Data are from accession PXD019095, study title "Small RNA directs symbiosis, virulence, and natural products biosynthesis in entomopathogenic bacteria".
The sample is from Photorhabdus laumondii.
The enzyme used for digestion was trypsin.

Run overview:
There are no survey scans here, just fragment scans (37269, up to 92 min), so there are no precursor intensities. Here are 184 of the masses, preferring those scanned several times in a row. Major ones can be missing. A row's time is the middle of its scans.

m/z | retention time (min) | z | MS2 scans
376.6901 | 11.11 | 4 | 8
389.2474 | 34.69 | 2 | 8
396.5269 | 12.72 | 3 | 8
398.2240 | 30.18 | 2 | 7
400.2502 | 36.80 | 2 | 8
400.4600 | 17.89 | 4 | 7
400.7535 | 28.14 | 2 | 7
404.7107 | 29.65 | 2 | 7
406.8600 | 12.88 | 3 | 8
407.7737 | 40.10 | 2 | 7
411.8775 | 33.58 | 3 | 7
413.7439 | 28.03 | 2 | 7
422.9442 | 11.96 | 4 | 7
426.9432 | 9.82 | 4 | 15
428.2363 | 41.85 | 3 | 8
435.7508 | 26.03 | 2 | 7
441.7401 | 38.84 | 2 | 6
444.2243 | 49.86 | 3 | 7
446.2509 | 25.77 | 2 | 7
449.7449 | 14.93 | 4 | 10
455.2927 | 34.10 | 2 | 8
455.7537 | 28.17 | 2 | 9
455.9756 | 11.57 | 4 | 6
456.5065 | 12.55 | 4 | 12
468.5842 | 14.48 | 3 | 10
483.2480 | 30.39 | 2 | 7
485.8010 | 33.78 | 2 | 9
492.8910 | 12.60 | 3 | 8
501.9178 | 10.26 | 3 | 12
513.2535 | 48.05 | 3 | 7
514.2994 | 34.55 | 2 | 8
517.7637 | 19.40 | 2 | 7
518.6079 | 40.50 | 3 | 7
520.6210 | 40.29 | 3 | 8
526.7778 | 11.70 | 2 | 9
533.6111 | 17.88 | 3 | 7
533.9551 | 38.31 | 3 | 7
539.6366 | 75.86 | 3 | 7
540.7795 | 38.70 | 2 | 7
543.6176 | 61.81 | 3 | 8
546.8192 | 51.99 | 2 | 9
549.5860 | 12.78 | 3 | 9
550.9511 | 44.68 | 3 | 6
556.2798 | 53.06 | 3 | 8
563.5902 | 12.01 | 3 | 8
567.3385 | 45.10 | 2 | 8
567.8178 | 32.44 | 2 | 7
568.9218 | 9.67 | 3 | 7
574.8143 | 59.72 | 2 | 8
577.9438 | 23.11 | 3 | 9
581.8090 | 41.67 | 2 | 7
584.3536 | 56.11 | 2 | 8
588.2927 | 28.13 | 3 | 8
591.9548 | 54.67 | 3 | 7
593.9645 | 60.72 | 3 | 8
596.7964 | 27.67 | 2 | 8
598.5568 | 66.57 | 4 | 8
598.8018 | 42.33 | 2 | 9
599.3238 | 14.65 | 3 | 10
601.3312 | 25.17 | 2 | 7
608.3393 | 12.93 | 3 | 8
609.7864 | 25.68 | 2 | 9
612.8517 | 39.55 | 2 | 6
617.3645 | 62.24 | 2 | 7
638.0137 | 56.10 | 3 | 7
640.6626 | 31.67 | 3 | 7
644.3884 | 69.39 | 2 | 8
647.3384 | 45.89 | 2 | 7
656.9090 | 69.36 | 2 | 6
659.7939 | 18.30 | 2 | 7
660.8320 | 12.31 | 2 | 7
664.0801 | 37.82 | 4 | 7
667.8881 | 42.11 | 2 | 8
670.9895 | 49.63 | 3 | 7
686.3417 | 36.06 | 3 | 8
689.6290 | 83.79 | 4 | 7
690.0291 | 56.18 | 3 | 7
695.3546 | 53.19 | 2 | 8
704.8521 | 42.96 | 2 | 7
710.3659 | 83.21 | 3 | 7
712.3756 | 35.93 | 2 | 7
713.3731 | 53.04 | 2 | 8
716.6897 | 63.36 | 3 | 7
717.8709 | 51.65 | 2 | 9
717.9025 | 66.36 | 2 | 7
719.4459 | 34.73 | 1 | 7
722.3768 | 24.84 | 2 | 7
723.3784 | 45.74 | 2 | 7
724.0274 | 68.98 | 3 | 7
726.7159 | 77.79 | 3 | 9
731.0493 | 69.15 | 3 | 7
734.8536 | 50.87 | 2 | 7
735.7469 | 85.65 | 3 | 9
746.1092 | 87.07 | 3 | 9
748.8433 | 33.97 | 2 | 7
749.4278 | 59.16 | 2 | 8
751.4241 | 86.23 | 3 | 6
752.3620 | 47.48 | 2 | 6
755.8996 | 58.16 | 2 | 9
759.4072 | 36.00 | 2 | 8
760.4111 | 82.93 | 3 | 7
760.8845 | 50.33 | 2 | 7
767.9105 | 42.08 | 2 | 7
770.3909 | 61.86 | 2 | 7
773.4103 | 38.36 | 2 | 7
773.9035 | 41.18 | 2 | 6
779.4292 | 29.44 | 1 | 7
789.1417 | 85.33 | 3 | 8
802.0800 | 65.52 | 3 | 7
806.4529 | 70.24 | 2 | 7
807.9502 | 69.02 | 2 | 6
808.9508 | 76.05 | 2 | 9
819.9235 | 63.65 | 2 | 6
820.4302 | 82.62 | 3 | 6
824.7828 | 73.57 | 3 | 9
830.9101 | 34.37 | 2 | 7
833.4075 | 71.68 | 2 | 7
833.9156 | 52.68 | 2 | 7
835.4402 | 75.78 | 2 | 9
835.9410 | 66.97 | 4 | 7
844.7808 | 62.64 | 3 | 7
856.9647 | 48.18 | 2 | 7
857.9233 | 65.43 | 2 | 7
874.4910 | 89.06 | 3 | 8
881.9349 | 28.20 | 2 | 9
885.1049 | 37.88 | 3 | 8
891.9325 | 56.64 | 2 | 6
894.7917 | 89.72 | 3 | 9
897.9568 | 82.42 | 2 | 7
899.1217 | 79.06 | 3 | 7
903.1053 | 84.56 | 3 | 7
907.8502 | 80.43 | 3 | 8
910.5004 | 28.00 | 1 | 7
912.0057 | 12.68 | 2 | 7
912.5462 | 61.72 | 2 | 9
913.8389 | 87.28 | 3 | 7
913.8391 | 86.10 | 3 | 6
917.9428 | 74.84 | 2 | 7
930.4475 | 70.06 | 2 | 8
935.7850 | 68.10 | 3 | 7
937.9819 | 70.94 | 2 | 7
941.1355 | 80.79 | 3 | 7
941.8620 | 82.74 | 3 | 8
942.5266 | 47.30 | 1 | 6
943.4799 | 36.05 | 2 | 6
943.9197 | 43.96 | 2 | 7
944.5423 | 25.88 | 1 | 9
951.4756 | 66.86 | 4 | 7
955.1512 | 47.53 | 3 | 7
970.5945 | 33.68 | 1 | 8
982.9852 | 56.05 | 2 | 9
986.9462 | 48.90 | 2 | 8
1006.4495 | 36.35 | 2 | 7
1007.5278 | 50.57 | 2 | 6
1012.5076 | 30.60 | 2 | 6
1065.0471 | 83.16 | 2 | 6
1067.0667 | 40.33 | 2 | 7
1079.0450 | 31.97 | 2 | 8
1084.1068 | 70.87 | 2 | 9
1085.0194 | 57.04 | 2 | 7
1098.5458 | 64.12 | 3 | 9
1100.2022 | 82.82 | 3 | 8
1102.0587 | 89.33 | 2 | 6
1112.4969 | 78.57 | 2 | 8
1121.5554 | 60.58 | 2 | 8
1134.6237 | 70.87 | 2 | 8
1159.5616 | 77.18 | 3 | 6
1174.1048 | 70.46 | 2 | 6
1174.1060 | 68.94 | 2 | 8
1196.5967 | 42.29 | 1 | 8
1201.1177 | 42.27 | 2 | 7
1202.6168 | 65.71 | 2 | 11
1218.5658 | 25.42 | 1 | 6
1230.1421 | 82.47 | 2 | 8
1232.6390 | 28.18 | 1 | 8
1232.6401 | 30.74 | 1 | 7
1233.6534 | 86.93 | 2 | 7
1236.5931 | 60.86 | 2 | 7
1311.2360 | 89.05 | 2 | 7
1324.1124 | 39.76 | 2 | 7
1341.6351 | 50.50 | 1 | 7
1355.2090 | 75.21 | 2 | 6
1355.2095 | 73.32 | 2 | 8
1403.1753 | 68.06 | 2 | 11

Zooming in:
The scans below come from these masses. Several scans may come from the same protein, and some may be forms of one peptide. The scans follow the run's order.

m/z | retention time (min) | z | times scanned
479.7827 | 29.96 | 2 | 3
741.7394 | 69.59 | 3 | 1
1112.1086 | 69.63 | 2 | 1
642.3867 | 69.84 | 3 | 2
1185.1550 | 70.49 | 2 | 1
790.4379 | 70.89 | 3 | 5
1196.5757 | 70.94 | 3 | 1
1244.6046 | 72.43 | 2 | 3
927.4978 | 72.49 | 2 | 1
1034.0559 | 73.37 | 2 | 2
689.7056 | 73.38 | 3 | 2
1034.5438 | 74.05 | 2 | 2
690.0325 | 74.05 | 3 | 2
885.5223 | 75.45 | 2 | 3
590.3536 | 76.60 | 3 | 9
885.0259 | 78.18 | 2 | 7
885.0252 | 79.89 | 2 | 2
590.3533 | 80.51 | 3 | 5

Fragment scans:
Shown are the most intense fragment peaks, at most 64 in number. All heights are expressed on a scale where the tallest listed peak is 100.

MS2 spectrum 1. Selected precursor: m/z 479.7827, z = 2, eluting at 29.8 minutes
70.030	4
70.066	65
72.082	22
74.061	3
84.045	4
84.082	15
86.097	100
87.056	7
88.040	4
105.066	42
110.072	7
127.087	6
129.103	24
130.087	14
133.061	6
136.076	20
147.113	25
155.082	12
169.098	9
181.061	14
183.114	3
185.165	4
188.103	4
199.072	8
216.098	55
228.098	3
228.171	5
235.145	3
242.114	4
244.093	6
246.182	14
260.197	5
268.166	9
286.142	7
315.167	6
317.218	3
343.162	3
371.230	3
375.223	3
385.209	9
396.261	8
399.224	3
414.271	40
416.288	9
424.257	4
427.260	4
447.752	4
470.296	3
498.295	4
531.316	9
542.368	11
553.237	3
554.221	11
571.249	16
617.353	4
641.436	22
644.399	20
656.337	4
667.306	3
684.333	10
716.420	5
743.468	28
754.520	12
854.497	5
What each peak is: {"147.113": "y1", "246.182": "y2", "416.288": "y4", "531.316": "y5", "644.399": "y6", "743.468": "y7", "216.098": "b2", "315.167": "b3", "129.103": "y1-H2O", "130.087": "y1-NH3", "228.171": "y2-H2O", "854.497": "y8-NH3", "427.260": "y8-H2O²⁺", "199.072": "b2-NH3", "188.103": "a2", "286.142": "IDG internal", "385.209": "VIDG internal", "399.224": "IDGL internal", "72.082": "Imm-V", "84.045": "Imm-Q-NH3", "84.082": "Imm-K-NH3", "86.097": "Imm-L/I", "88.040": "Imm-D"}
Proposed sequence: SQVIDGLVK 99%

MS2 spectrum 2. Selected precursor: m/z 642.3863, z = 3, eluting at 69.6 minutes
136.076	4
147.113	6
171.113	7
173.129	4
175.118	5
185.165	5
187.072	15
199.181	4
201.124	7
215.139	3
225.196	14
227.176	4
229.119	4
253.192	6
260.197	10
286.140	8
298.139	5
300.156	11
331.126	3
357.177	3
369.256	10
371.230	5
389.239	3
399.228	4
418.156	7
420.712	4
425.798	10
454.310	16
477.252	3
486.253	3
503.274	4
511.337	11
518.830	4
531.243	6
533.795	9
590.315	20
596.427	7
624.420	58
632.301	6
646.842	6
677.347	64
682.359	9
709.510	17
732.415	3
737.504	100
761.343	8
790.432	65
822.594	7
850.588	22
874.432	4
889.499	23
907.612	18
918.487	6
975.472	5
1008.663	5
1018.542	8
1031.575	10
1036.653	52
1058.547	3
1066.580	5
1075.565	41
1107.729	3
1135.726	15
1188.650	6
What each peak is: {"147.113": "y1", "260.197": "y2", "389.239": "y3", "590.315": "y5", "677.347": "y6", "790.432": "y7", "889.499": "y8", "1018.542": "y9", "1075.565": "y10", "1188.650": "y11", "454.310": "b4", "511.337": "b5", "624.420": "b6", "737.504": "b7", "369.256": "b7²⁺", "850.588": "b8", "425.798": "b8²⁺", "907.612": "b9", "1036.653": "b10", "518.830": "b10²⁺", "1135.726": "b11", "371.230": "y3-H2O", "486.253": "y4-NH3", "1058.547": "y10-NH3", "596.427": "a6", "709.510": "a7", "822.594": "a8", "1008.663": "a10", "1107.729": "a11", "171.113": "GL internal", "173.129": "IS-CO internal", "187.072": "GE internal", "199.181": "LL-CO internal", "201.124": "IS internal", "227.176": "LL internal", "229.119": "EV internal", "286.140": "GEV internal", "300.156": "LGE internal", "331.126": "SNE internal", "357.177": "NEL internal", "399.228": "LGEV internal", "418.156": "SSNE internal"}
Proposed sequence: RVVVGLLLGEVISSNELK 99%

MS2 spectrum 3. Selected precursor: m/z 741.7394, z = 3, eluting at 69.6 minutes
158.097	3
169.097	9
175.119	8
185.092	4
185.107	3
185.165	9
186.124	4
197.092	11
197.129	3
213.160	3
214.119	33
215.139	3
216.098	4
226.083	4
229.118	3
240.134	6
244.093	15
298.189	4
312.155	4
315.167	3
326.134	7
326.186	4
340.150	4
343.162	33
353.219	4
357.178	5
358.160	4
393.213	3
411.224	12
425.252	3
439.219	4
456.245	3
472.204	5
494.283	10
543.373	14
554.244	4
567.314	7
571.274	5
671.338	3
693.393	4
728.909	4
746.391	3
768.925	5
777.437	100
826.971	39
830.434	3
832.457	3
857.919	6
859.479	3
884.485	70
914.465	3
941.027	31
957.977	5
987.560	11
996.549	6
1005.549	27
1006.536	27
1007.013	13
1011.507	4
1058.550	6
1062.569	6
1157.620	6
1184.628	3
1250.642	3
What each peak is: {"175.119": "y1", "543.373": "y4", "987.560": "y8", "494.283": "y8²⁺", "693.393": "y12²⁺", "728.909": "y13²⁺", "777.437": "y14²⁺", "826.971": "y15²⁺", "884.485": "y16²⁺", "941.027": "y17²⁺", "1005.549": "y18²⁺", "1062.569": "y19²⁺", "214.119": "b2", "343.162": "b3", "456.245": "b4", "571.274": "b5", "1184.628": "y10-NH3", "768.925": "y14-NH3²⁺", "996.549": "y18-H2O²⁺", "197.092": "b2-NH3", "326.134": "b3-NH3", "439.219": "b4-NH3", "554.244": "b5-NH3", "186.124": "a2", "315.167": "a3", "169.097": "PA internal", "185.165": "IV-CO internal", "197.129": "VP internal", "213.160": "IV internal", "216.098": "NE-CO internal", "226.083": "NE-H2O internal", "229.118": "ID internal", "240.134": "PAA internal", "244.093": "NE internal", "312.155": "DVP internal", "340.150": "EID-H2O internal", "353.219": "PAAI internal", "357.178": "NEI internal", "358.160": "EID internal", "472.204": "NEID internal", "567.314": "PAAIVD internal"}
Proposed sequence: VNEIDVPAAIVDSEIDVLRR 99%

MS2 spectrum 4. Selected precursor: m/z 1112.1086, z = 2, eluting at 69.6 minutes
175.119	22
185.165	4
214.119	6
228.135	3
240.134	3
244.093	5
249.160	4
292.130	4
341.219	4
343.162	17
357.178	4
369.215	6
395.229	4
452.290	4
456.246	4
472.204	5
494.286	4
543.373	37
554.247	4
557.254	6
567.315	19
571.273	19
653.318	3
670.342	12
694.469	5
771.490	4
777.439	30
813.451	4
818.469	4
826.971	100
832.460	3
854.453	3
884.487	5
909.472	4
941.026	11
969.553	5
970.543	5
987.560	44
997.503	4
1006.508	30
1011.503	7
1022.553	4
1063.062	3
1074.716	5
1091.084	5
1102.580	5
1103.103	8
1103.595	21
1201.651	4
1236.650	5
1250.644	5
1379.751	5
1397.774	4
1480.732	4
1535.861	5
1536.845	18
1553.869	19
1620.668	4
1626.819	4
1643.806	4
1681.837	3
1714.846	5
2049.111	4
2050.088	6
The same neutral mass as scan 3, at another charge and at about the same time. Recurring here: that scan's b5, y1, y4, y8, y14²⁺, y15²⁺, y16²⁺ and y17²⁺.
What each peak is: {"175.119": "y1", "543.373": "y4", "771.490": "y6", "987.560": "y8", "1102.580": "y9", "1201.651": "y10", "1553.869": "y14", "777.439": "y14²⁺", "826.971": "y15²⁺", "884.487": "y16²⁺", "941.026": "y17²⁺", "214.119": "b2", "343.162": "b3", "456.246": "b4", "571.273": "b5", "670.342": "b6", "909.472": "b9", "1022.553": "b10", "1236.650": "b12", "969.553": "y8-H2O", "1535.861": "y14-H2O", "1536.845": "y14-NH3", "554.247": "b5-NH3", "653.318": "b6-NH3", "1103.103": "precursor-H2O²⁺", "1103.595": "precursor-NH3²⁺", "240.134": "PAA internal", "244.093": "NE internal", "357.178": "NEI internal", "452.290": "PAAIV internal", "472.204": "NEID internal", "567.315": "PAAIVD internal", "970.543": "y8-H2O M+1"}
Proposed sequence: VNEIDVPAAIVDSEIDVLRR 99%

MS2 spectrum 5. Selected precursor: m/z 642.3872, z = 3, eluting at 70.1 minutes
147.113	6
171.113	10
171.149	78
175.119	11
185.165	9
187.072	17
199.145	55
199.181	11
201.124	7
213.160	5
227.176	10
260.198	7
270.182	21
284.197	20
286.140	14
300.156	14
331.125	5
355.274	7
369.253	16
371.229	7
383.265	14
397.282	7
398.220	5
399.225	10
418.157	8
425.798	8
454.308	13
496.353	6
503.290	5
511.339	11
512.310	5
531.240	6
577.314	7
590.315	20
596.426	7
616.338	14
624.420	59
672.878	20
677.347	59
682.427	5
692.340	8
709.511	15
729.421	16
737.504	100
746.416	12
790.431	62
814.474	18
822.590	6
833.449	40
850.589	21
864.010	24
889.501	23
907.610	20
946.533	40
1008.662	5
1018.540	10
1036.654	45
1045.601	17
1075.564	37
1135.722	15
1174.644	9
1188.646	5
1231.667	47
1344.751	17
The same precursor as scan 2. Recurring here: that scan's y2, y5, y6, y7, y8, y9, y10 and y11.
What each peak is: {"147.113": "y1", "260.198": "y2", "590.315": "y5", "677.347": "y6", "790.431": "y7", "889.501": "y8", "1018.540": "y9", "1075.564": "y10", "1188.646": "y11", "511.339": "b5", "624.420": "b6", "737.504": "b7", "369.253": "b7²⁺", "850.589": "b8", "425.798": "b8²⁺", "907.610": "b9", "1036.654": "b10", "1135.722": "b11", "371.229": "y3-H2O", "596.426": "a6", "709.511": "a7", "822.590": "a8", "1008.662": "a10", "171.113": "GL internal", "171.149": "VV-CO internal", "185.165": "VI-CO internal", "187.072": "GE internal", "199.145": "VV internal", "199.181": "LL-CO internal", "201.124": "IS internal", "213.160": "VI internal", "227.176": "LL internal", "270.182": "VGL internal", "284.197": "GLL internal", "286.140": "GEV internal", "300.156": "LGE internal", "331.125": "SNE internal", "383.265": "VGLL internal", "397.282": "GLLL internal", "399.225": "LGEV internal", "418.157": "SSNE internal"}
Proposed sequence: RVVVGLLLGEVISSNELK 99%

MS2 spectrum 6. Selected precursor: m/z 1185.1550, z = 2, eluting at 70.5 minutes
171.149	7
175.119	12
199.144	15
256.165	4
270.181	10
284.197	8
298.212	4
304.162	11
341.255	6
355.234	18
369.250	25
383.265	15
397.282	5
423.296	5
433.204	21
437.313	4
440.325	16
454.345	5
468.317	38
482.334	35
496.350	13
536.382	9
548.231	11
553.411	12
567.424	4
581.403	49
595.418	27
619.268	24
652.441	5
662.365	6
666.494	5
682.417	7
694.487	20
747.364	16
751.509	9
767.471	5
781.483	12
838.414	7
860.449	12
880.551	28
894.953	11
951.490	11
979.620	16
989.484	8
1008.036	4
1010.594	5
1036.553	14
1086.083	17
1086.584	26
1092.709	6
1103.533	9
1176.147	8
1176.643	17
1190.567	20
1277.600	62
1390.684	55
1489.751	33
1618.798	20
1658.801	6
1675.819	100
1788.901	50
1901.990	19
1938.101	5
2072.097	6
What each peak is: {"175.119": "y1", "304.162": "y2", "433.204": "y3", "548.231": "y4", "619.268": "y5", "747.364": "y6", "860.449": "y7", "989.484": "y8", "1103.533": "y9", "1190.567": "y10", "1277.600": "y11", "1390.684": "y12", "1489.751": "y13", "1618.798": "y14", "1675.819": "y15", "838.414": "y15²⁺", "1788.901": "y16", "894.953": "y16²⁺", "1901.990": "y17", "951.490": "y17²⁺", "1008.036": "y18²⁺", "2072.097": "y19", "1036.553": "y19²⁺", "1086.083": "y20²⁺", "199.144": "b2", "298.212": "b3", "355.234": "b4", "468.317": "b5", "581.403": "b6", "694.487": "b7", "751.509": "b8", "880.551": "b9", "979.620": "b10", "1092.709": "b11", "1658.801": "y15-NH3", "171.149": "a2", "440.325": "a5", "553.411": "a6", "666.494": "a7", "1176.147": "precursor-H2O²⁺", "1176.643": "precursor-NH3²⁺", "256.165": "VVG internal", "270.181": "VGL internal", "284.197": "GLL internal", "369.250": "VVGL internal", "383.265": "VGLL internal", "397.282": "GLLL internal", "1086.584": "y20²⁺ M+1"}
Proposed sequence: VVVGLLLGEVISSNELKADEER 99%

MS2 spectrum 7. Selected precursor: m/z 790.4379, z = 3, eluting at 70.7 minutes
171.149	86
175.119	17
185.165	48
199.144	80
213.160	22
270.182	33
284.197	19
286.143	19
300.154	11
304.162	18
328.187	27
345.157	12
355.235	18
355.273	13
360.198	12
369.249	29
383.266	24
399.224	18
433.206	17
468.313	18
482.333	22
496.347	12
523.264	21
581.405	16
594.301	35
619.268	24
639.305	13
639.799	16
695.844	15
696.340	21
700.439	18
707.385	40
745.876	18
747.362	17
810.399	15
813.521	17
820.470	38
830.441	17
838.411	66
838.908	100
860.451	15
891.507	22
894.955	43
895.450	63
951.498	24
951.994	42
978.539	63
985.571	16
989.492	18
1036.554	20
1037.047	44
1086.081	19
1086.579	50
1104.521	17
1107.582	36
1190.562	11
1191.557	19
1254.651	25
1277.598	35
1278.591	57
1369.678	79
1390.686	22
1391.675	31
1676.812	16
Same neutral mass as scan 6, at another charge and at about the same time. The peaks in common include that scan's y10, y11, y12, y15²⁺, y16²⁺, y17²⁺, y19²⁺ and y20²⁺.
What each peak is: {"175.119": "y1", "304.162": "y2", "433.206": "y3", "619.268": "y5", "747.362": "y6", "860.451": "y7", "989.492": "y8", "1190.562": "y10", "1277.598": "y11", "639.305": "y11²⁺", "1390.686": "y12", "695.844": "y12²⁺", "838.411": "y15²⁺", "894.955": "y16²⁺", "951.498": "y17²⁺", "1036.554": "y19²⁺", "1086.081": "y20²⁺", "199.144": "b2", "355.235": "b4", "468.313": "b5", "581.405": "b6", "171.149": "a2", "270.182": "VGL internal", "284.197": "GLL internal", "286.143": "GEV internal", "300.154": "LGE internal", "369.249": "VVGL internal", "383.266": "VGLL internal", "399.224": "LGEV internal", "639.799": "y11²⁺ M+1", "696.340": "y12²⁺ M+1", "838.908": "y15²⁺ M+1", "895.450": "y16²⁺ M+1", "951.994": "y17²⁺ M+1", "1037.047": "y19²⁺ M+1", "1391.675": "y12 M+1"}
Proposed sequence: VVVGLLLGEVISSNELKADEER 99%
Further peaks fit a co-eluting peptide: VIDFESALLAYANR, charge 2, m/z 791.42; its peaks: b2 213.160, b3 328.187, y3 360.198, y4 523.264, y5 594.301, y6 707.385, y7 820.470, y8 891.507, y9 978.539, y10 1107.582, y11 1254.651, y12 1369.678

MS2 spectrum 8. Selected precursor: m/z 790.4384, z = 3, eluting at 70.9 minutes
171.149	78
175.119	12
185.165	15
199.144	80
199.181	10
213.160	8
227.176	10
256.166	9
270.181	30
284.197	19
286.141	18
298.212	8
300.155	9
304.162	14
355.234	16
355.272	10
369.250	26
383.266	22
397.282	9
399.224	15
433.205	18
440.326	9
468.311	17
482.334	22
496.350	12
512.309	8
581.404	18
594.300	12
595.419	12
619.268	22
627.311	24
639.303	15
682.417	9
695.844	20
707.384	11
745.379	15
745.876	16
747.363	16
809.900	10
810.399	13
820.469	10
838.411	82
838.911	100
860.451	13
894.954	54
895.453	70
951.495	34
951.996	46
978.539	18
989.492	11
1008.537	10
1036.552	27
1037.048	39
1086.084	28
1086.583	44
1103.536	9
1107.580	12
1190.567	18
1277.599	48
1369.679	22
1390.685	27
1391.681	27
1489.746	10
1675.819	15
Same precursor as scan 7 and at about the same time. Recurring here: that scan's y11²⁺, y12, y12²⁺, y15²⁺, y16²⁺, y17²⁺, y19²⁺ and y20²⁺.
What each peak is: {"175.119": "y1", "304.162": "y2", "433.205": "y3", "619.268": "y5", "747.363": "y6", "860.451": "y7", "989.492": "y8", "1103.536": "y9", "1190.567": "y10", "1277.599": "y11", "639.303": "y11²⁺", "1390.685": "y12", "695.844": "y12²⁺", "1489.746": "y13", "745.379": "y13²⁺", "809.900": "y14²⁺", "1675.819": "y15", "838.411": "y15²⁺", "894.954": "y16²⁺", "951.495": "y17²⁺", "1036.552": "y19²⁺", "1086.084": "y20²⁺", "199.144": "b2", "298.212": "b3", "355.234": "b4", "581.404": "b6", "171.149": "a2", "199.181": "LL-CO internal", "227.176": "LL internal", "256.166": "VVG internal", "270.181": "VGL internal", "284.197": "GLL internal", "286.141": "GEV internal", "300.155": "LGE internal", "369.250": "VVGL internal", "383.266": "VGLL internal", "397.282": "GLLL internal", "399.224": "LGEV internal", "745.876": "y13²⁺ M+1", "810.399": "y14²⁺ M+1", "838.911": "y15²⁺ M+1", "895.453": "y16²⁺ M+1", "951.996": "y17²⁺ M+1", "1037.048": "y19²⁺ M+1", "1086.583": "y20²⁺ M+1", "1391.681": "y12 M+1"}
Proposed sequence: VVVGLLLGEVISSNELKADEER 99%
Further peaks fit a co-eluting peptide: VIDFESALLAYANR, charge 2, m/z 791.42; its peaks: b2 213.160, y5 594.300, y6 707.384, y7 820.469, y9 978.539, y10 1107.580, y12 1369.679

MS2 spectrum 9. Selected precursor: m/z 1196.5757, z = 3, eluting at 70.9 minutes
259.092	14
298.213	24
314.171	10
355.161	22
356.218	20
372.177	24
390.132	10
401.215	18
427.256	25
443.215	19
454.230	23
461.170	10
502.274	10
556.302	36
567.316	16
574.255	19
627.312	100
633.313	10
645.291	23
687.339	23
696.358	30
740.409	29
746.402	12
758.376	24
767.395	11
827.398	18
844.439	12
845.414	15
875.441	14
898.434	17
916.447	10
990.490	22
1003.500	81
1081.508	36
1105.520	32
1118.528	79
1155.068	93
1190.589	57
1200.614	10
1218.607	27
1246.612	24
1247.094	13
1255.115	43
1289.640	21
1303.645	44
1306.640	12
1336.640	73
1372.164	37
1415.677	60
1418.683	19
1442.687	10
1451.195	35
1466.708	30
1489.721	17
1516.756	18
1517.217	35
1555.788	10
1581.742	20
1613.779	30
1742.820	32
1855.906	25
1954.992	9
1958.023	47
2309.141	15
What each peak is: {"502.274": "y4", "633.313": "y5", "746.402": "y6", "875.441": "y7", "1003.500": "y8", "1118.528": "y9", "1246.612": "y10", "1303.645": "y11", "1466.708": "y12", "1613.779": "y13", "1742.820": "y14", "1855.906": "y15", "1954.992": "y16", "2309.141": "y19", "1155.068": "y19²⁺", "1190.589": "y20²⁺", "1255.115": "y21²⁺", "1336.640": "y22²⁺", "1372.164": "y23²⁺", "1415.677": "y24²⁺", "1451.195": "y25²⁺", "298.213": "b3", "427.256": "b4", "556.302": "b5", "687.339": "b6", "758.376": "b7", "845.414": "b8", "916.447": "b9", "1442.687": "y25-NH3²⁺", "827.398": "b8-H2O", "898.434": "b9-H2O", "259.092": "EE internal", "355.161": "PQE internal", "356.218": "LIE internal", "372.177": "IEE internal", "390.132": "EEM internal", "454.230": "PQEV internal", "461.170": "EEMA internal", "567.316": "PQEVI internal", "696.358": "PQEVIE internal"}
Proposed sequence: ALIEEMASAYEAPQEVIEFYGKN[+0.9840]QELMNNVR 98%

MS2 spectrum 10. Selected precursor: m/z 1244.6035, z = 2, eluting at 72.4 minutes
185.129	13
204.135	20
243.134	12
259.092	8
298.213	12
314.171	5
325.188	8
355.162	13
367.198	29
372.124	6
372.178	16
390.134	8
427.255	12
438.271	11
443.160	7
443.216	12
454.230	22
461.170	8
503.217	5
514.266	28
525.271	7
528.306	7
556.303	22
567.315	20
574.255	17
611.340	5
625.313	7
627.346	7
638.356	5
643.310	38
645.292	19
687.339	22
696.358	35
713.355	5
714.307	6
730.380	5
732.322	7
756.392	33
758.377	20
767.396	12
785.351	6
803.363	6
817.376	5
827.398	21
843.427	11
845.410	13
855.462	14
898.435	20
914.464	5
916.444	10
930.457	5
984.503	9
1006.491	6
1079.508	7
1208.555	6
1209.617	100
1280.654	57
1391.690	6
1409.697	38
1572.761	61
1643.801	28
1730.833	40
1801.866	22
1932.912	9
Against scan 9, this peptide measures about 1099.51 Da lighter. Shared peaks include scan 9's b3, b4, b5, b6, b7, b8 and b9. Moved by the same mass: that scan's y11 to 204.135 (y2 here), y12 to 367.198 (y3 here), y13 to 514.266 (y4 here), y14 to 643.310 (y5 here), y15 to 756.392 (y6 here).
What each peak is: {"204.135": "y2", "367.198": "y3", "514.266": "y4", "643.310": "y5", "756.392": "y6", "855.462": "y7", "984.503": "y8", "1209.617": "y10", "1280.654": "y11", "1409.697": "y12", "1572.761": "y13", "1643.801": "y14", "1730.833": "y15", "1801.866": "y16", "1932.912": "y17", "185.129": "b2", "298.213": "b3", "427.255": "b4", "556.303": "b5", "687.339": "b6", "758.377": "b7", "845.410": "b8", "916.444": "b9", "1079.508": "b10", "1208.555": "b11", "1391.690": "y12-H2O", "827.398": "b8-H2O", "898.435": "b9-H2O", "528.306": "a5", "730.380": "a7", "243.134": "IE internal", "259.092": "EE internal", "355.162": "PQE internal", "372.124": "EEM-H2O internal", "372.178": "IEE internal", "390.134": "EEM internal", "454.230": "PQEV internal", "461.170": "EEMA internal", "503.217": "IEEM internal", "567.315": "PQEVI internal", "696.358": "PQEVIE internal"}
Proposed sequence: ALIEEMASAYEAPQEVIEFYGK 99%

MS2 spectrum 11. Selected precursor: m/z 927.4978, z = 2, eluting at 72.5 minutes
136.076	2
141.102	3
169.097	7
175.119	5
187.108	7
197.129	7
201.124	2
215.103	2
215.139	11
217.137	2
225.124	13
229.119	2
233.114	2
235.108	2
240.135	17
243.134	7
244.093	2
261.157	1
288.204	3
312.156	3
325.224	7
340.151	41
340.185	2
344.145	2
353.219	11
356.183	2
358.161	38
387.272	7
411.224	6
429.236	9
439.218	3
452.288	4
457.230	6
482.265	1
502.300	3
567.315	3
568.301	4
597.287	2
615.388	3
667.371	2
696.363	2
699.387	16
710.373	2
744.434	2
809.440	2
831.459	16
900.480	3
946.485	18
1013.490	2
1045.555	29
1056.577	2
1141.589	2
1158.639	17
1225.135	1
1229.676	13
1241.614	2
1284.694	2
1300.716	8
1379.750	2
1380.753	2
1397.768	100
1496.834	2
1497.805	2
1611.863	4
What each peak is: {"175.119": "y1", "288.204": "y2", "387.272": "y3", "502.300": "y4", "615.388": "y5", "744.434": "y6", "831.459": "y7", "946.485": "y8", "1045.555": "y9", "1158.639": "y10", "1229.676": "y11", "1300.716": "y12", "1397.768": "y13", "699.387": "y13²⁺", "1496.834": "y14", "1611.863": "y15", "243.134": "b2", "358.161": "b3", "457.230": "b4", "696.363": "b7", "809.440": "b8", "1379.750": "y13-H2O", "225.124": "b2-H2O", "340.151": "b3-H2O", "439.218": "b4-H2O", "215.139": "a2", "429.236": "a4", "141.102": "PA-CO internal", "169.097": "PA internal", "187.108": "DV-CO internal", "197.129": "VP internal", "201.124": "ID-CO internal", "215.103": "DV internal", "229.119": "ID internal", "240.135": "PAA internal", "312.156": "DVP internal", "353.219": "PAAI internal", "452.288": "PAAIV internal", "567.315": "PAAIVD internal", "1380.753": "y13-H2O M+1"}
Proposed sequence: EIDVPAAIVDSEIDVLR 99%

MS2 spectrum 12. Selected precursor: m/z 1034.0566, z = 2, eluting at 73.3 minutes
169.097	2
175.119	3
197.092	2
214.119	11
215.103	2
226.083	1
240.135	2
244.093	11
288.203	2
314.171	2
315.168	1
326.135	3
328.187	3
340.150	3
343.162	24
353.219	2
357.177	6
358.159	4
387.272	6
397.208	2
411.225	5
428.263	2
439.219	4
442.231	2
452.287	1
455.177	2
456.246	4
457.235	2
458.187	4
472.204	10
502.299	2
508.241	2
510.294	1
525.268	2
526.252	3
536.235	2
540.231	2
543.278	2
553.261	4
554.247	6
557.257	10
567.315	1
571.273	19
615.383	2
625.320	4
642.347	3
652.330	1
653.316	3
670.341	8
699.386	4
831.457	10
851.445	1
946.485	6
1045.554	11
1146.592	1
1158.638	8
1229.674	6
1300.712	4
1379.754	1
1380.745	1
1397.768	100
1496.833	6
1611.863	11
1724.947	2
Against scan 3, this peptide measures about 156.10 Da lighter. Shared peaks include scan 3's b2, b3, b4, b5 and y1. Shifted by that mass, divided by the ion's charge: that scan's y4 to 387.272 (y3 here), y8 to 831.457 (y7 here), y14²⁺ to 699.386 (y13²⁺ here).
What each peak is: {"175.119": "y1", "288.203": "y2", "387.272": "y3", "502.299": "y4", "615.383": "y5", "831.457": "y7", "946.485": "y8", "1045.554": "y9", "1158.638": "y10", "1229.674": "y11", "1300.712": "y12", "1397.768": "y13", "699.386": "y13²⁺", "1496.833": "y14", "1611.863": "y15", "1724.947": "y16", "214.119": "b2", "343.162": "b3", "456.246": "b4", "571.273": "b5", "670.341": "b6", "642.347": "y12-NH3²⁺", "1379.754": "y13-H2O", "1380.745": "y13-NH3", "197.092": "b2-NH3", "326.135": "b3-NH3", "439.219": "b4-NH3", "553.261": "b5-H2O", "554.247": "b5-NH3", "652.330": "b6-H2O", "653.316": "b6-NH3", "315.168": "a3", "543.278": "a5", "169.097": "PA internal", "215.103": "DV internal", "226.083": "NE-H2O internal", "240.135": "PAA internal", "244.093": "NE internal", "328.187": "IDV internal", "340.150": "EID-H2O internal", "353.219": "PAAI internal", "357.177": "NEI internal", "358.159": "EID internal", "452.287": "PAAIV internal", "457.235": "EIDV internal", "472.204": "NEID internal", "567.315": "PAAIVD internal"}
Proposed sequence: VNEIDVPAAIVDSEIDVLR 99%

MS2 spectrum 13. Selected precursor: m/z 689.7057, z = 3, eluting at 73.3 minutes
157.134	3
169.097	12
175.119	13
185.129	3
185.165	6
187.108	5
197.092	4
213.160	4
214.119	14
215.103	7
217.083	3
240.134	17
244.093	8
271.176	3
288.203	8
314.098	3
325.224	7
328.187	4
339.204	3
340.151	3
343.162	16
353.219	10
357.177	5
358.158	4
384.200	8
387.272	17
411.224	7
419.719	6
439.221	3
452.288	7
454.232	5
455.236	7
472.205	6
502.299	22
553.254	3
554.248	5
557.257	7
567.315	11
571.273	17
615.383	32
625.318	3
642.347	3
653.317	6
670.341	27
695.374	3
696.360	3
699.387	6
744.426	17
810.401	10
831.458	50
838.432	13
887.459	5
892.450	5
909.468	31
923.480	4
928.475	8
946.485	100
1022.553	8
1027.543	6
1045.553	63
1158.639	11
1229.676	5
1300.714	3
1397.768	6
Same neutral mass as scan 12, at another charge and at about the same time. The peaks in common include scan 12's y7, y8, y9, y10, y11, y12, y13 and y13²⁺.
What each peak is: {"175.119": "y1", "288.203": "y2", "387.272": "y3", "502.299": "y4", "615.383": "y5", "744.426": "y6", "831.458": "y7", "946.485": "y8", "1045.553": "y9", "1158.639": "y10", "1229.676": "y11", "1300.714": "y12", "1397.768": "y13", "699.387": "y13²⁺", "214.119": "b2", "343.162": "b3", "571.273": "b5", "670.341": "b6", "838.432": "b8", "909.468": "b9", "1022.553": "b10", "271.176": "y2-NH3", "928.475": "y8-H2O", "1027.543": "y9-H2O", "642.347": "y12-NH3²⁺", "197.092": "b2-NH3", "439.221": "b4-NH3", "554.248": "b5-NH3", "653.317": "b6-NH3", "892.450": "b9-NH3", "157.134": "AI-CO internal", "169.097": "PA internal", "185.129": "AI internal", "185.165": "IV-CO internal", "187.108": "DV-CO internal", "213.160": "IV internal", "215.103": "DV internal", "217.083": "SE internal", "240.134": "PAA internal", "244.093": "NE internal", "328.187": "IDV internal", "339.204": "VPAA internal", "340.151": "EID-H2O internal", "353.219": "PAAI internal", "357.177": "NEI internal", "358.158": "EID internal", "452.288": "PAAIV internal", "472.205": "NEID internal", "567.315": "PAAIVD internal"}
Proposed sequence: VNEIDVPAAIVDSEIDVLR 99%

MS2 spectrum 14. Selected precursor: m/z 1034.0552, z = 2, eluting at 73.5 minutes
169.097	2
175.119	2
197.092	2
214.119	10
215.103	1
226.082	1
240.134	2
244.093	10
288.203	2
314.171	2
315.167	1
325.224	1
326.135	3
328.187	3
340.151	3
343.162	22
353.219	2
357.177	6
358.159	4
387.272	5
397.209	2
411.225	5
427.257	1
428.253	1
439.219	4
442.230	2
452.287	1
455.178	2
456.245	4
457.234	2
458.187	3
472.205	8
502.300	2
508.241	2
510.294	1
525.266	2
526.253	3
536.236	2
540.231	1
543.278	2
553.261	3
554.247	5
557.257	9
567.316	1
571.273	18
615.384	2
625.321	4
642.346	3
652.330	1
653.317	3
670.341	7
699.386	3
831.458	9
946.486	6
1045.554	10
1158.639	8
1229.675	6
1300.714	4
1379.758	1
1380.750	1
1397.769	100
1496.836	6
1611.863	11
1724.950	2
Same neutral mass as scan 13, at another charge and at about the same time. Recurring here: scan 13's y7, y8, y9, y10, y11, y12, y13 and y13²⁺.
What each peak is: {"175.119": "y1", "288.203": "y2", "387.272": "y3", "502.300": "y4", "615.384": "y5", "831.458": "y7", "946.486": "y8", "1045.554": "y9", "1158.639": "y10", "1229.675": "y11", "1300.714": "y12", "1397.769": "y13", "699.386": "y13²⁺", "1496.836": "y14", "1611.863": "y15", "1724.950": "y16", "214.119": "b2", "343.162": "b3", "456.245": "b4", "571.273": "b5", "670.341": "b6", "642.346": "y12-NH3²⁺", "1379.758": "y13-H2O", "1380.750": "y13-NH3", "197.092": "b2-NH3", "326.135": "b3-NH3", "439.219": "b4-NH3", "553.261": "b5-H2O", "554.247": "b5-NH3", "652.330": "b6-H2O", "653.317": "b6-NH3", "315.167": "a3", "428.253": "a4", "543.278": "a5", "169.097": "PA internal", "215.103": "DV internal", "226.082": "NE-H2O internal", "240.134": "PAA internal", "244.093": "NE internal", "328.187": "IDV internal", "340.151": "EID-H2O internal", "353.219": "PAAI internal", "357.177": "NEI internal", "358.159": "EID internal", "452.287": "PAAIV internal", "457.234": "EIDV internal", "472.205": "NEID internal", "567.316": "PAAIVD internal"}
Proposed sequence: VNEIDVPAAIVDSEIDVLR 99%

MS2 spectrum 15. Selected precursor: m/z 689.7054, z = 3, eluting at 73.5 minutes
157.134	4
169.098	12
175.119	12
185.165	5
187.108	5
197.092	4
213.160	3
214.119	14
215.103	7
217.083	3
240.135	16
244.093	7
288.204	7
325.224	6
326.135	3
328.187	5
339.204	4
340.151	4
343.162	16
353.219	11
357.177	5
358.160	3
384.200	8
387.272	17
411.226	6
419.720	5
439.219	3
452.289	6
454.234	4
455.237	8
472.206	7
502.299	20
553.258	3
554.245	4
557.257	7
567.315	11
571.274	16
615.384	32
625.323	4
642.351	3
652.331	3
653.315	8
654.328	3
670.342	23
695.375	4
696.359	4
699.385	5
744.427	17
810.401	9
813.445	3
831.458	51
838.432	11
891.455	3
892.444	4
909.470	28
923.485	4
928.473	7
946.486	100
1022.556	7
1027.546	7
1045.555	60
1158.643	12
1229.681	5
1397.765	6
Same precursor as scan 13 and at about the same time. Shared peaks include scan 13's y6, y7, y8, y9, y10, y11, y13 and y13²⁺.
What each peak is: {"175.119": "y1", "288.204": "y2", "387.272": "y3", "502.299": "y4", "615.384": "y5", "744.427": "y6", "831.458": "y7", "946.486": "y8", "1045.555": "y9", "1158.643": "y10", "1229.681": "y11", "1397.765": "y13", "699.385": "y13²⁺", "214.119": "b2", "343.162": "b3", "571.274": "b5", "670.342": "b6", "838.432": "b8", "909.470": "b9", "1022.556": "b10", "813.445": "y7-H2O", "928.473": "y8-H2O", "1027.546": "y9-H2O", "642.351": "y12-NH3²⁺", "197.092": "b2-NH3", "326.135": "b3-NH3", "439.219": "b4-NH3", "553.258": "b5-H2O", "554.245": "b5-NH3", "652.331": "b6-H2O", "653.315": "b6-NH3", "891.455": "b9-H2O", "892.444": "b9-NH3", "169.098": "PA internal", "185.165": "IV-CO internal", "187.108": "DV-CO internal", "213.160": "IV internal", "215.103": "DV internal", "217.083": "SE internal", "240.135": "PAA internal", "244.093": "NE internal", "328.187": "IDV internal", "339.204": "VPAA internal", "340.151": "EID-H2O internal", "353.219": "PAAI internal", "357.177": "NEI internal", "358.160": "EID internal", "452.289": "PAAIV internal", "472.206": "NEID internal", "567.315": "PAAIVD internal", "654.328": "b6-NH3 M+1"}
Proposed sequence: VNEIDVPAAIVDSEIDVLR 99%

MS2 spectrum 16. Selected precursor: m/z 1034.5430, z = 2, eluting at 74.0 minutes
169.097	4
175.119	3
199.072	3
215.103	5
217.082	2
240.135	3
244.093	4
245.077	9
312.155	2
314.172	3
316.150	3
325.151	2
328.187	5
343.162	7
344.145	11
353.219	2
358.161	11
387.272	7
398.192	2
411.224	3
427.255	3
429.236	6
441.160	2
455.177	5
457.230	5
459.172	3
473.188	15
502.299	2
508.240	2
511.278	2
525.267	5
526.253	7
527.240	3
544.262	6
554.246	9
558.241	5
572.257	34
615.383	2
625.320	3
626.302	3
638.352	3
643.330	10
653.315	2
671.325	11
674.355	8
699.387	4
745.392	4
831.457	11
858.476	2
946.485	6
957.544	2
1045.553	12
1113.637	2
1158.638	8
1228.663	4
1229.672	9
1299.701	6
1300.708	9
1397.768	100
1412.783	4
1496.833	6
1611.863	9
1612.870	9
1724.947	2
Compared with scan 12, the neutral mass is about 0.97 Da heavier. Recurring here: that scan's y10, y11, y12, y13, y13²⁺, y14, y15 and y16. Shifted by that mass: scan 12's b4 to 457.230, b5 to 572.257, b6 to 671.325.
What each peak is: {"175.119": "y1", "387.272": "y3", "502.299": "y4", "615.383": "y5", "831.457": "y7", "946.485": "y8", "1045.553": "y9", "1158.638": "y10", "1229.672": "y11", "1300.708": "y12", "1397.768": "y13", "699.387": "y13²⁺", "1496.833": "y14", "1611.863": "y15", "1724.947": "y16", "215.103": "b2", "344.145": "b3", "457.230": "b4", "572.257": "b5", "671.325": "b6", "554.246": "b5-H2O", "653.315": "b6-H2O", "316.150": "a3", "429.236": "a4", "544.262": "a5", "643.330": "a6", "169.097": "PA internal", "199.072": "SE-H2O internal", "217.082": "SE internal", "240.135": "PAA internal", "245.077": "N[+0.9840]E internal", "312.155": "DVP internal", "328.187": "IDV internal", "353.219": "PAAI internal", "358.161": "N[+0.9840]EI internal", "473.188": "N[+0.9840]EID internal", "1612.870": "y15 M+1"}
Proposed sequence: VN[+0.9840]EIDVPAAIVDSEIDVLR 98%

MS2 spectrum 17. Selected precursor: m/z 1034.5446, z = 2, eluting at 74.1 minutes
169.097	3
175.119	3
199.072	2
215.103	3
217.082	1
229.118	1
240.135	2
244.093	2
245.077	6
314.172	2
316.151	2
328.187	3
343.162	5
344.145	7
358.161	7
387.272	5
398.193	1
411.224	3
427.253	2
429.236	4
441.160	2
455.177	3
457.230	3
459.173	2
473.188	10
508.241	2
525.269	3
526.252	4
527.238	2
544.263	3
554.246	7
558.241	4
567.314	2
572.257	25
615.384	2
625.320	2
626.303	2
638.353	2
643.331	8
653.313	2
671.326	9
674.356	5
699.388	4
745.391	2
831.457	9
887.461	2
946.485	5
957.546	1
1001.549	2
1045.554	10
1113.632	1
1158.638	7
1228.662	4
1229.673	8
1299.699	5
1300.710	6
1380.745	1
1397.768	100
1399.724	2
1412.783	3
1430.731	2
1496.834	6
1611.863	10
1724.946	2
Same precursor as scan 16 and at about the same time. The peaks in common include scan 16's y10, y11, y12, y13, y13²⁺, y14, y15 and y16.
What each peak is: {"175.119": "y1", "387.272": "y3", "615.384": "y5", "831.457": "y7", "946.485": "y8", "1045.554": "y9", "1158.638": "y10", "1229.673": "y11", "1300.710": "y12", "1397.768": "y13", "699.388": "y13²⁺", "1496.834": "y14", "1611.863": "y15", "1724.946": "y16", "215.103": "b2", "344.145": "b3", "457.230": "b4", "572.257": "b5", "671.326": "b6", "1380.745": "y13-NH3", "554.246": "b5-H2O", "653.313": "b6-H2O", "316.151": "a3", "429.236": "a4", "544.263": "a5", "643.331": "a6", "169.097": "PA internal", "199.072": "SE-H2O internal", "217.082": "SE internal", "229.118": "ID internal", "240.135": "PAA internal", "245.077": "N[+0.9840]E internal", "328.187": "IDV internal", "358.161": "N[+0.9840]EI internal", "473.188": "N[+0.9840]EID internal", "567.314": "PAAIVD internal"}
Proposed sequence: VN[+0.9840]EIDVPAAIVDSEIDVLR 98%

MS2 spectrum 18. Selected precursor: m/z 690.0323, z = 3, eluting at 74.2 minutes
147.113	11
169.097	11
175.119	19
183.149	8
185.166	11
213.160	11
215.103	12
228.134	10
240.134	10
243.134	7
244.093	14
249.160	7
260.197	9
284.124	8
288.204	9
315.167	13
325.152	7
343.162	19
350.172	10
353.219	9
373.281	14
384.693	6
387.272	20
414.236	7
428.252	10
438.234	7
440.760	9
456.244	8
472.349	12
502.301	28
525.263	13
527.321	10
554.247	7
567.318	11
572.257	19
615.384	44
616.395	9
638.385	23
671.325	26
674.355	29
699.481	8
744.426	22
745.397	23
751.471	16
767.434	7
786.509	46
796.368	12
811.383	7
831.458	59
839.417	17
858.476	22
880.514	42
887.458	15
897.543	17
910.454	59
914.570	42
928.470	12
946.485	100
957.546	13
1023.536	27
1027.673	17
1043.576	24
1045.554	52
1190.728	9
The same neutral mass as scan 17, in a different charge state and at about the same time. Recurring here: that scan's b5, b6, y1, y3, y5, y7, y8 and y9.
What each peak is: {"175.119": "y1", "288.204": "y2", "387.272": "y3", "502.301": "y4", "615.384": "y5", "744.426": "y6", "831.458": "y7", "946.485": "y8", "1045.554": "y9", "215.103": "b2", "572.257": "b5", "671.325": "b6", "839.417": "b8", "910.454": "b9", "1023.536": "b10", "928.470": "y8-H2O", "554.247": "b5-H2O", "169.097": "PA internal", "185.166": "IV-CO internal", "213.160": "IV internal", "240.134": "PAA internal", "243.134": "EI internal", "353.219": "PAAI internal", "567.318": "PAAIVD internal", "616.395": "y5 M+1"}
Proposed sequence: VN[+0.9840]EIDVPAAIVDSEIDVLR 65%

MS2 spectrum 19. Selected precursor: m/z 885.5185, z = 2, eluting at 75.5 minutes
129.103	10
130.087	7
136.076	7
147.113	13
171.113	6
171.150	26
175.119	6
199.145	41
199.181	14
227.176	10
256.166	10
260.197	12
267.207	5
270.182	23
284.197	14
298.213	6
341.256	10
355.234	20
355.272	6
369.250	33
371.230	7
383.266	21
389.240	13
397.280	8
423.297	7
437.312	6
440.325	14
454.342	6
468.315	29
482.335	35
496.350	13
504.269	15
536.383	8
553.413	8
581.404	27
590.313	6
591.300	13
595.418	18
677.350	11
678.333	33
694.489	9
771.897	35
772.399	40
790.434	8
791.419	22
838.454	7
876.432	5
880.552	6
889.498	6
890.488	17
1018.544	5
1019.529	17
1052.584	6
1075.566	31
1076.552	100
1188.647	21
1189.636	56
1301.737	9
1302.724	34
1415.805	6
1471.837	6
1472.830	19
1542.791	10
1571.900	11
Relative to scan 2, the neutral mass is about 155.11 Da lighter. The peaks in common include scan 2's y1, y2 and y3.
What each peak is: {"147.113": "y1", "260.197": "y2", "389.240": "y3", "504.269": "y4", "591.300": "y5", "678.333": "y6", "791.419": "y7", "890.488": "y8", "1019.529": "y9", "1076.552": "y10", "1189.636": "y11", "1302.724": "y12", "1415.805": "y13", "1472.830": "y14", "1571.900": "y15", "199.145": "b2", "298.213": "b3", "355.234": "b4", "468.315": "b5", "581.404": "b6", "694.489": "b7", "880.552": "b9", "129.103": "y1-H2O", "130.087": "y1-NH3", "371.230": "y3-H2O", "171.150": "a2", "440.325": "a5", "553.413": "a6", "171.113": "GL internal", "199.181": "LL-CO internal", "227.176": "LL internal", "256.166": "VVG internal", "270.182": "VGL internal", "284.197": "GLL internal", "369.250": "VVGL internal", "383.266": "VGLL internal", "397.280": "GLLL internal"}
Proposed sequence: VVVGLLLGEVISSN[+0.9840]ELK 99%

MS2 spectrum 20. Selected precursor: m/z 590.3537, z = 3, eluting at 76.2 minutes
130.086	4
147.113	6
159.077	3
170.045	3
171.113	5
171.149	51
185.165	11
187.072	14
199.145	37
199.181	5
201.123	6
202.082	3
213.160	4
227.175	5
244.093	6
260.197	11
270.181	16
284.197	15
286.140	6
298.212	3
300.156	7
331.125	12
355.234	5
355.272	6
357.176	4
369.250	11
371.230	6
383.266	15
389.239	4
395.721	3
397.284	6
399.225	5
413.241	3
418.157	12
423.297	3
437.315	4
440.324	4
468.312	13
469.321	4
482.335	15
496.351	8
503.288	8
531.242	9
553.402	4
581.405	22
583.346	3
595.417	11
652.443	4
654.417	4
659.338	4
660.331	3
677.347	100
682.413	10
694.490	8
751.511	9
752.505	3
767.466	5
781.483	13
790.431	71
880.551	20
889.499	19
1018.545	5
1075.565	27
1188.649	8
Relative to scan 19, this peptide measures about 0.98 Da lighter. The peaks in common include scan 19's b3, b4, b6, b7, b9, y1, y2 and y3. Shifted by that mass: scan 19's y4 to 503.288, y6 to 677.347, y7 to 790.431, y8 to 889.499, y9 to 1018.545.
What each peak is: {"147.113": "y1", "260.197": "y2", "389.239": "y3", "503.288": "y4", "677.347": "y6", "790.431": "y7", "395.721": "y7²⁺", "889.499": "y8", "1018.545": "y9", "1075.565": "y10", "1188.649": "y11", "199.145": "b2", "298.212": "b3", "355.234": "b4", "581.405": "b6", "694.490": "b7", "751.511": "b8", "880.551": "b9", "130.086": "y1-NH3", "371.230": "y3-H2O", "659.338": "y6-H2O", "171.149": "a2", "553.402": "a6", "159.077": "GE-CO internal", "171.113": "GL internal", "185.165": "VI-CO internal", "187.072": "GE internal", "199.181": "LL-CO internal", "201.123": "IS internal", "202.082": "SN internal", "213.160": "VI internal", "227.175": "LL internal", "244.093": "NE internal", "270.181": "VGL internal", "284.197": "GLL internal", "286.140": "GEV internal", "300.156": "LGE internal", "331.125": "SNE internal", "357.176": "NEL internal", "369.250": "VVGL internal", "383.266": "VGLL internal", "397.284": "GLLL internal", "399.225": "LGEV internal", "413.241": "LLGE internal", "418.157": "SSNE internal", "660.331": "y6-H2O M+1", "752.505": "b8 M+1"}
Proposed sequence: VVVGLLLGEVISSNELK 99%

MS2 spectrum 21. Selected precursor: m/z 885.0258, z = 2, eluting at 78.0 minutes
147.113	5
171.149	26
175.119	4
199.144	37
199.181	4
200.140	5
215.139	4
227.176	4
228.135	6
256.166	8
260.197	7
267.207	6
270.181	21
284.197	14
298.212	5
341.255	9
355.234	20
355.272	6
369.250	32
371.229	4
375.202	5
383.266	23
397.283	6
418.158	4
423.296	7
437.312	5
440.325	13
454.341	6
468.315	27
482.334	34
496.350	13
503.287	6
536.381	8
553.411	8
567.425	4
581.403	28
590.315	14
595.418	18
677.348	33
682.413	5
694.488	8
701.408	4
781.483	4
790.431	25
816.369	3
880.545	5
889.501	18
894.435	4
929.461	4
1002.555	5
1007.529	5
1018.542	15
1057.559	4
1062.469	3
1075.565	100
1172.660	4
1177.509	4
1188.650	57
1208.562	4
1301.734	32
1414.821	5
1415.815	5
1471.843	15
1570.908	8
The same neutral mass as scan 20, at another charge, but 2 min later. Shared peaks include scan 20's y2, y4, y6, y7, y8, y9, y10 and y11.
What each peak is: {"147.113": "y1", "260.197": "y2", "503.287": "y4", "590.315": "y5", "677.348": "y6", "790.431": "y7", "889.501": "y8", "1018.542": "y9", "1075.565": "y10", "1188.650": "y11", "1301.734": "y12", "1414.821": "y13", "1471.843": "y14", "1570.908": "y15", "199.144": "b2", "298.212": "b3", "355.234": "b4", "468.315": "b5", "581.403": "b6", "694.488": "b7", "880.545": "b9", "371.229": "y3-H2O", "1057.559": "y10-H2O", "171.149": "a2", "440.325": "a5", "553.411": "a6", "199.181": "LL-CO internal", "227.176": "LL internal", "256.166": "VVG internal", "270.181": "VGL internal", "284.197": "GLL internal", "369.250": "VVGL internal", "383.266": "VGLL internal", "397.283": "GLLL internal", "418.158": "SSNE internal", "1415.815": "y13 M+1"}
Proposed sequence: VVVGLLLGEVISSNELK 99%

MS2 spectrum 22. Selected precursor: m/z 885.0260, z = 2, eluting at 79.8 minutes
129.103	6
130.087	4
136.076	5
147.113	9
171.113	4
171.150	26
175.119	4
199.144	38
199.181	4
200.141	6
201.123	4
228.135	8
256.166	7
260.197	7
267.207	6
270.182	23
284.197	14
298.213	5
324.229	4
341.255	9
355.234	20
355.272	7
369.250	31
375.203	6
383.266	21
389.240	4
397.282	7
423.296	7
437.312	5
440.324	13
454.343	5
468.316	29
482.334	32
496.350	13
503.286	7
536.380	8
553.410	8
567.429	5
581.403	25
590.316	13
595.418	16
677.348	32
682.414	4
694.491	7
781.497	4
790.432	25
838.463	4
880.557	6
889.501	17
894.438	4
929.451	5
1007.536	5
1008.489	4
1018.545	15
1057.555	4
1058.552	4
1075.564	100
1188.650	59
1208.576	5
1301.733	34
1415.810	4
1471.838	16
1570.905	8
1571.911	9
The same precursor as scan 21, but 2 min later. Recurring here: that scan's y7, y8, y9, y10, y11, y12, y14 and y15.
What each peak is: {"147.113": "y1", "260.197": "y2", "389.240": "y3", "503.286": "y4", "590.316": "y5", "677.348": "y6", "790.432": "y7", "889.501": "y8", "1018.545": "y9", "1075.564": "y10", "1188.650": "y11", "1301.733": "y12", "1471.838": "y14", "1570.905": "y15", "199.144": "b2", "298.213": "b3", "355.234": "b4", "468.316": "b5", "581.403": "b6", "694.491": "b7", "880.557": "b9", "129.103": "y1-H2O", "130.087": "y1-NH3", "1057.555": "y10-H2O", "171.150": "a2", "440.324": "a5", "553.410": "a6", "171.113": "GL internal", "201.123": "IS internal", "256.166": "VVG internal", "270.182": "VGL internal", "284.197": "GLL internal", "369.250": "VVGL internal", "383.266": "VGLL internal", "397.282": "GLLL internal", "1058.552": "y10-H2O M+1", "1571.911": "y15 M+1"}
Proposed sequence: VVVGLLLGEVISSNELK 99%

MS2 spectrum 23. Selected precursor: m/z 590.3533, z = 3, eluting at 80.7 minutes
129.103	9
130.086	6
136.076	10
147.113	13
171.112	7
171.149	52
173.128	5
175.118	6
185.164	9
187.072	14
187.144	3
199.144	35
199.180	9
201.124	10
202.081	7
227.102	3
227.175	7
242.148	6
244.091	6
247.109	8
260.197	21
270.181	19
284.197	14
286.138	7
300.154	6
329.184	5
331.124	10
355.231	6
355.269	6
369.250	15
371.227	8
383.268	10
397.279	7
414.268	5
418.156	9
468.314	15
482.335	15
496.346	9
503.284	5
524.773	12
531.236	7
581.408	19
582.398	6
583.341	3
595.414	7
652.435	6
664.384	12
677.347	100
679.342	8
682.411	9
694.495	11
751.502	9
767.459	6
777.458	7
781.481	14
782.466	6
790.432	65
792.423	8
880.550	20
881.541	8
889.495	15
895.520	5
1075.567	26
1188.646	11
Same neutral mass as scan 22, at another charge. Shared peaks include scan 22's y1, y2, y4, y6, y7, y8, y10 and y11.
What each peak is: {"147.113": "y1", "260.197": "y2", "503.284": "y4", "677.347": "y6", "790.432": "y7", "889.495": "y8", "1075.567": "y10", "1188.646": "y11", "199.144": "b2", "355.231": "b4", "468.314": "b5", "581.408": "b6", "694.495": "b7", "751.502": "b8", "880.550": "b9", "129.103": "y1-H2O", "130.086": "y1-NH3", "371.227": "y3-H2O", "171.149": "a2", "171.112": "GL internal", "173.128": "IS-CO internal", "187.072": "GE internal", "199.180": "LL-CO internal", "201.124": "IS internal", "202.081": "SN internal", "227.175": "LL internal", "244.091": "NE internal", "270.181": "VGL internal", "284.197": "GLL internal", "286.138": "GEV internal", "300.154": "LGE internal", "331.124": "SNE internal", "369.250": "VVGL internal", "383.268": "VGLL internal", "397.279": "GLLL internal", "418.156": "SSNE internal", "881.541": "b9 M+1"}
Proposed sequence: VVVGLLLGEVISSNELK 99%

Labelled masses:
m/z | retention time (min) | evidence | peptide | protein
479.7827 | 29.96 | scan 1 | SQVIDGLVK | tig
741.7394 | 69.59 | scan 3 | VNEIDVPAAIVDSEIDVLRR | tig
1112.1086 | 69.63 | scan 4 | VNEIDVPAAIVDSEIDVLRR | tig
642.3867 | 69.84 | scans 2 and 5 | RVVVGLLLGEVISSNELK | tig
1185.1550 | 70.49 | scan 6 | VVVGLLLGEVISSNELKADEER | tig
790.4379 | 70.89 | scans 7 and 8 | VVVGLLLGEVISSNELKADEER | tig
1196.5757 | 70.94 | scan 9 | ALIEEMASAYEAPQEVIEFYGKN[+0.9840]QELMNNVR | tig
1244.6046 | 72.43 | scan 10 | ALIEEMASAYEAPQEVIEFYGK | tig
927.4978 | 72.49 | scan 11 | EIDVPAAIVDSEIDVLR | tig
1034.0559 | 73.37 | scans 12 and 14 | VNEIDVPAAIVDSEIDVLR | tig
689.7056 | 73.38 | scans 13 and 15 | VNEIDVPAAIVDSEIDVLR | tig
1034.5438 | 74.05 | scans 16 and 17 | VN[+0.9840]EIDVPAAIVDSEIDVLR | tig
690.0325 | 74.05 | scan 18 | VN[+0.9840]EIDVPAAIVDSEIDVLR (uncertain) | tig, if the peptide is right
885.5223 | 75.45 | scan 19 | VVVGLLLGEVISSN[+0.9840]ELK | tig
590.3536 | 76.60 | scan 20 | VVVGLLLGEVISSNELK | tig
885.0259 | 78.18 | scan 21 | VVVGLLLGEVISSNELK | tig
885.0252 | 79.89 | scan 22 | VVVGLLLGEVISSNELK | tig
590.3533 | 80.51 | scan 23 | VVVGLLLGEVISSNELK | tig

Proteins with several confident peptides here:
- Scans 1, 2, 3, 4, 5, 6, 7, 8, 9, 10, 11, 12, 13, 14, 15, 16, 17, 19, 20, 21, 22 and 23: 9 peptides of Trigger factor (tig, Q7N0L2). These scans cover residues 288-316, 344-366 and 369-399 of its 434 residues. Scan 18 may belong here too.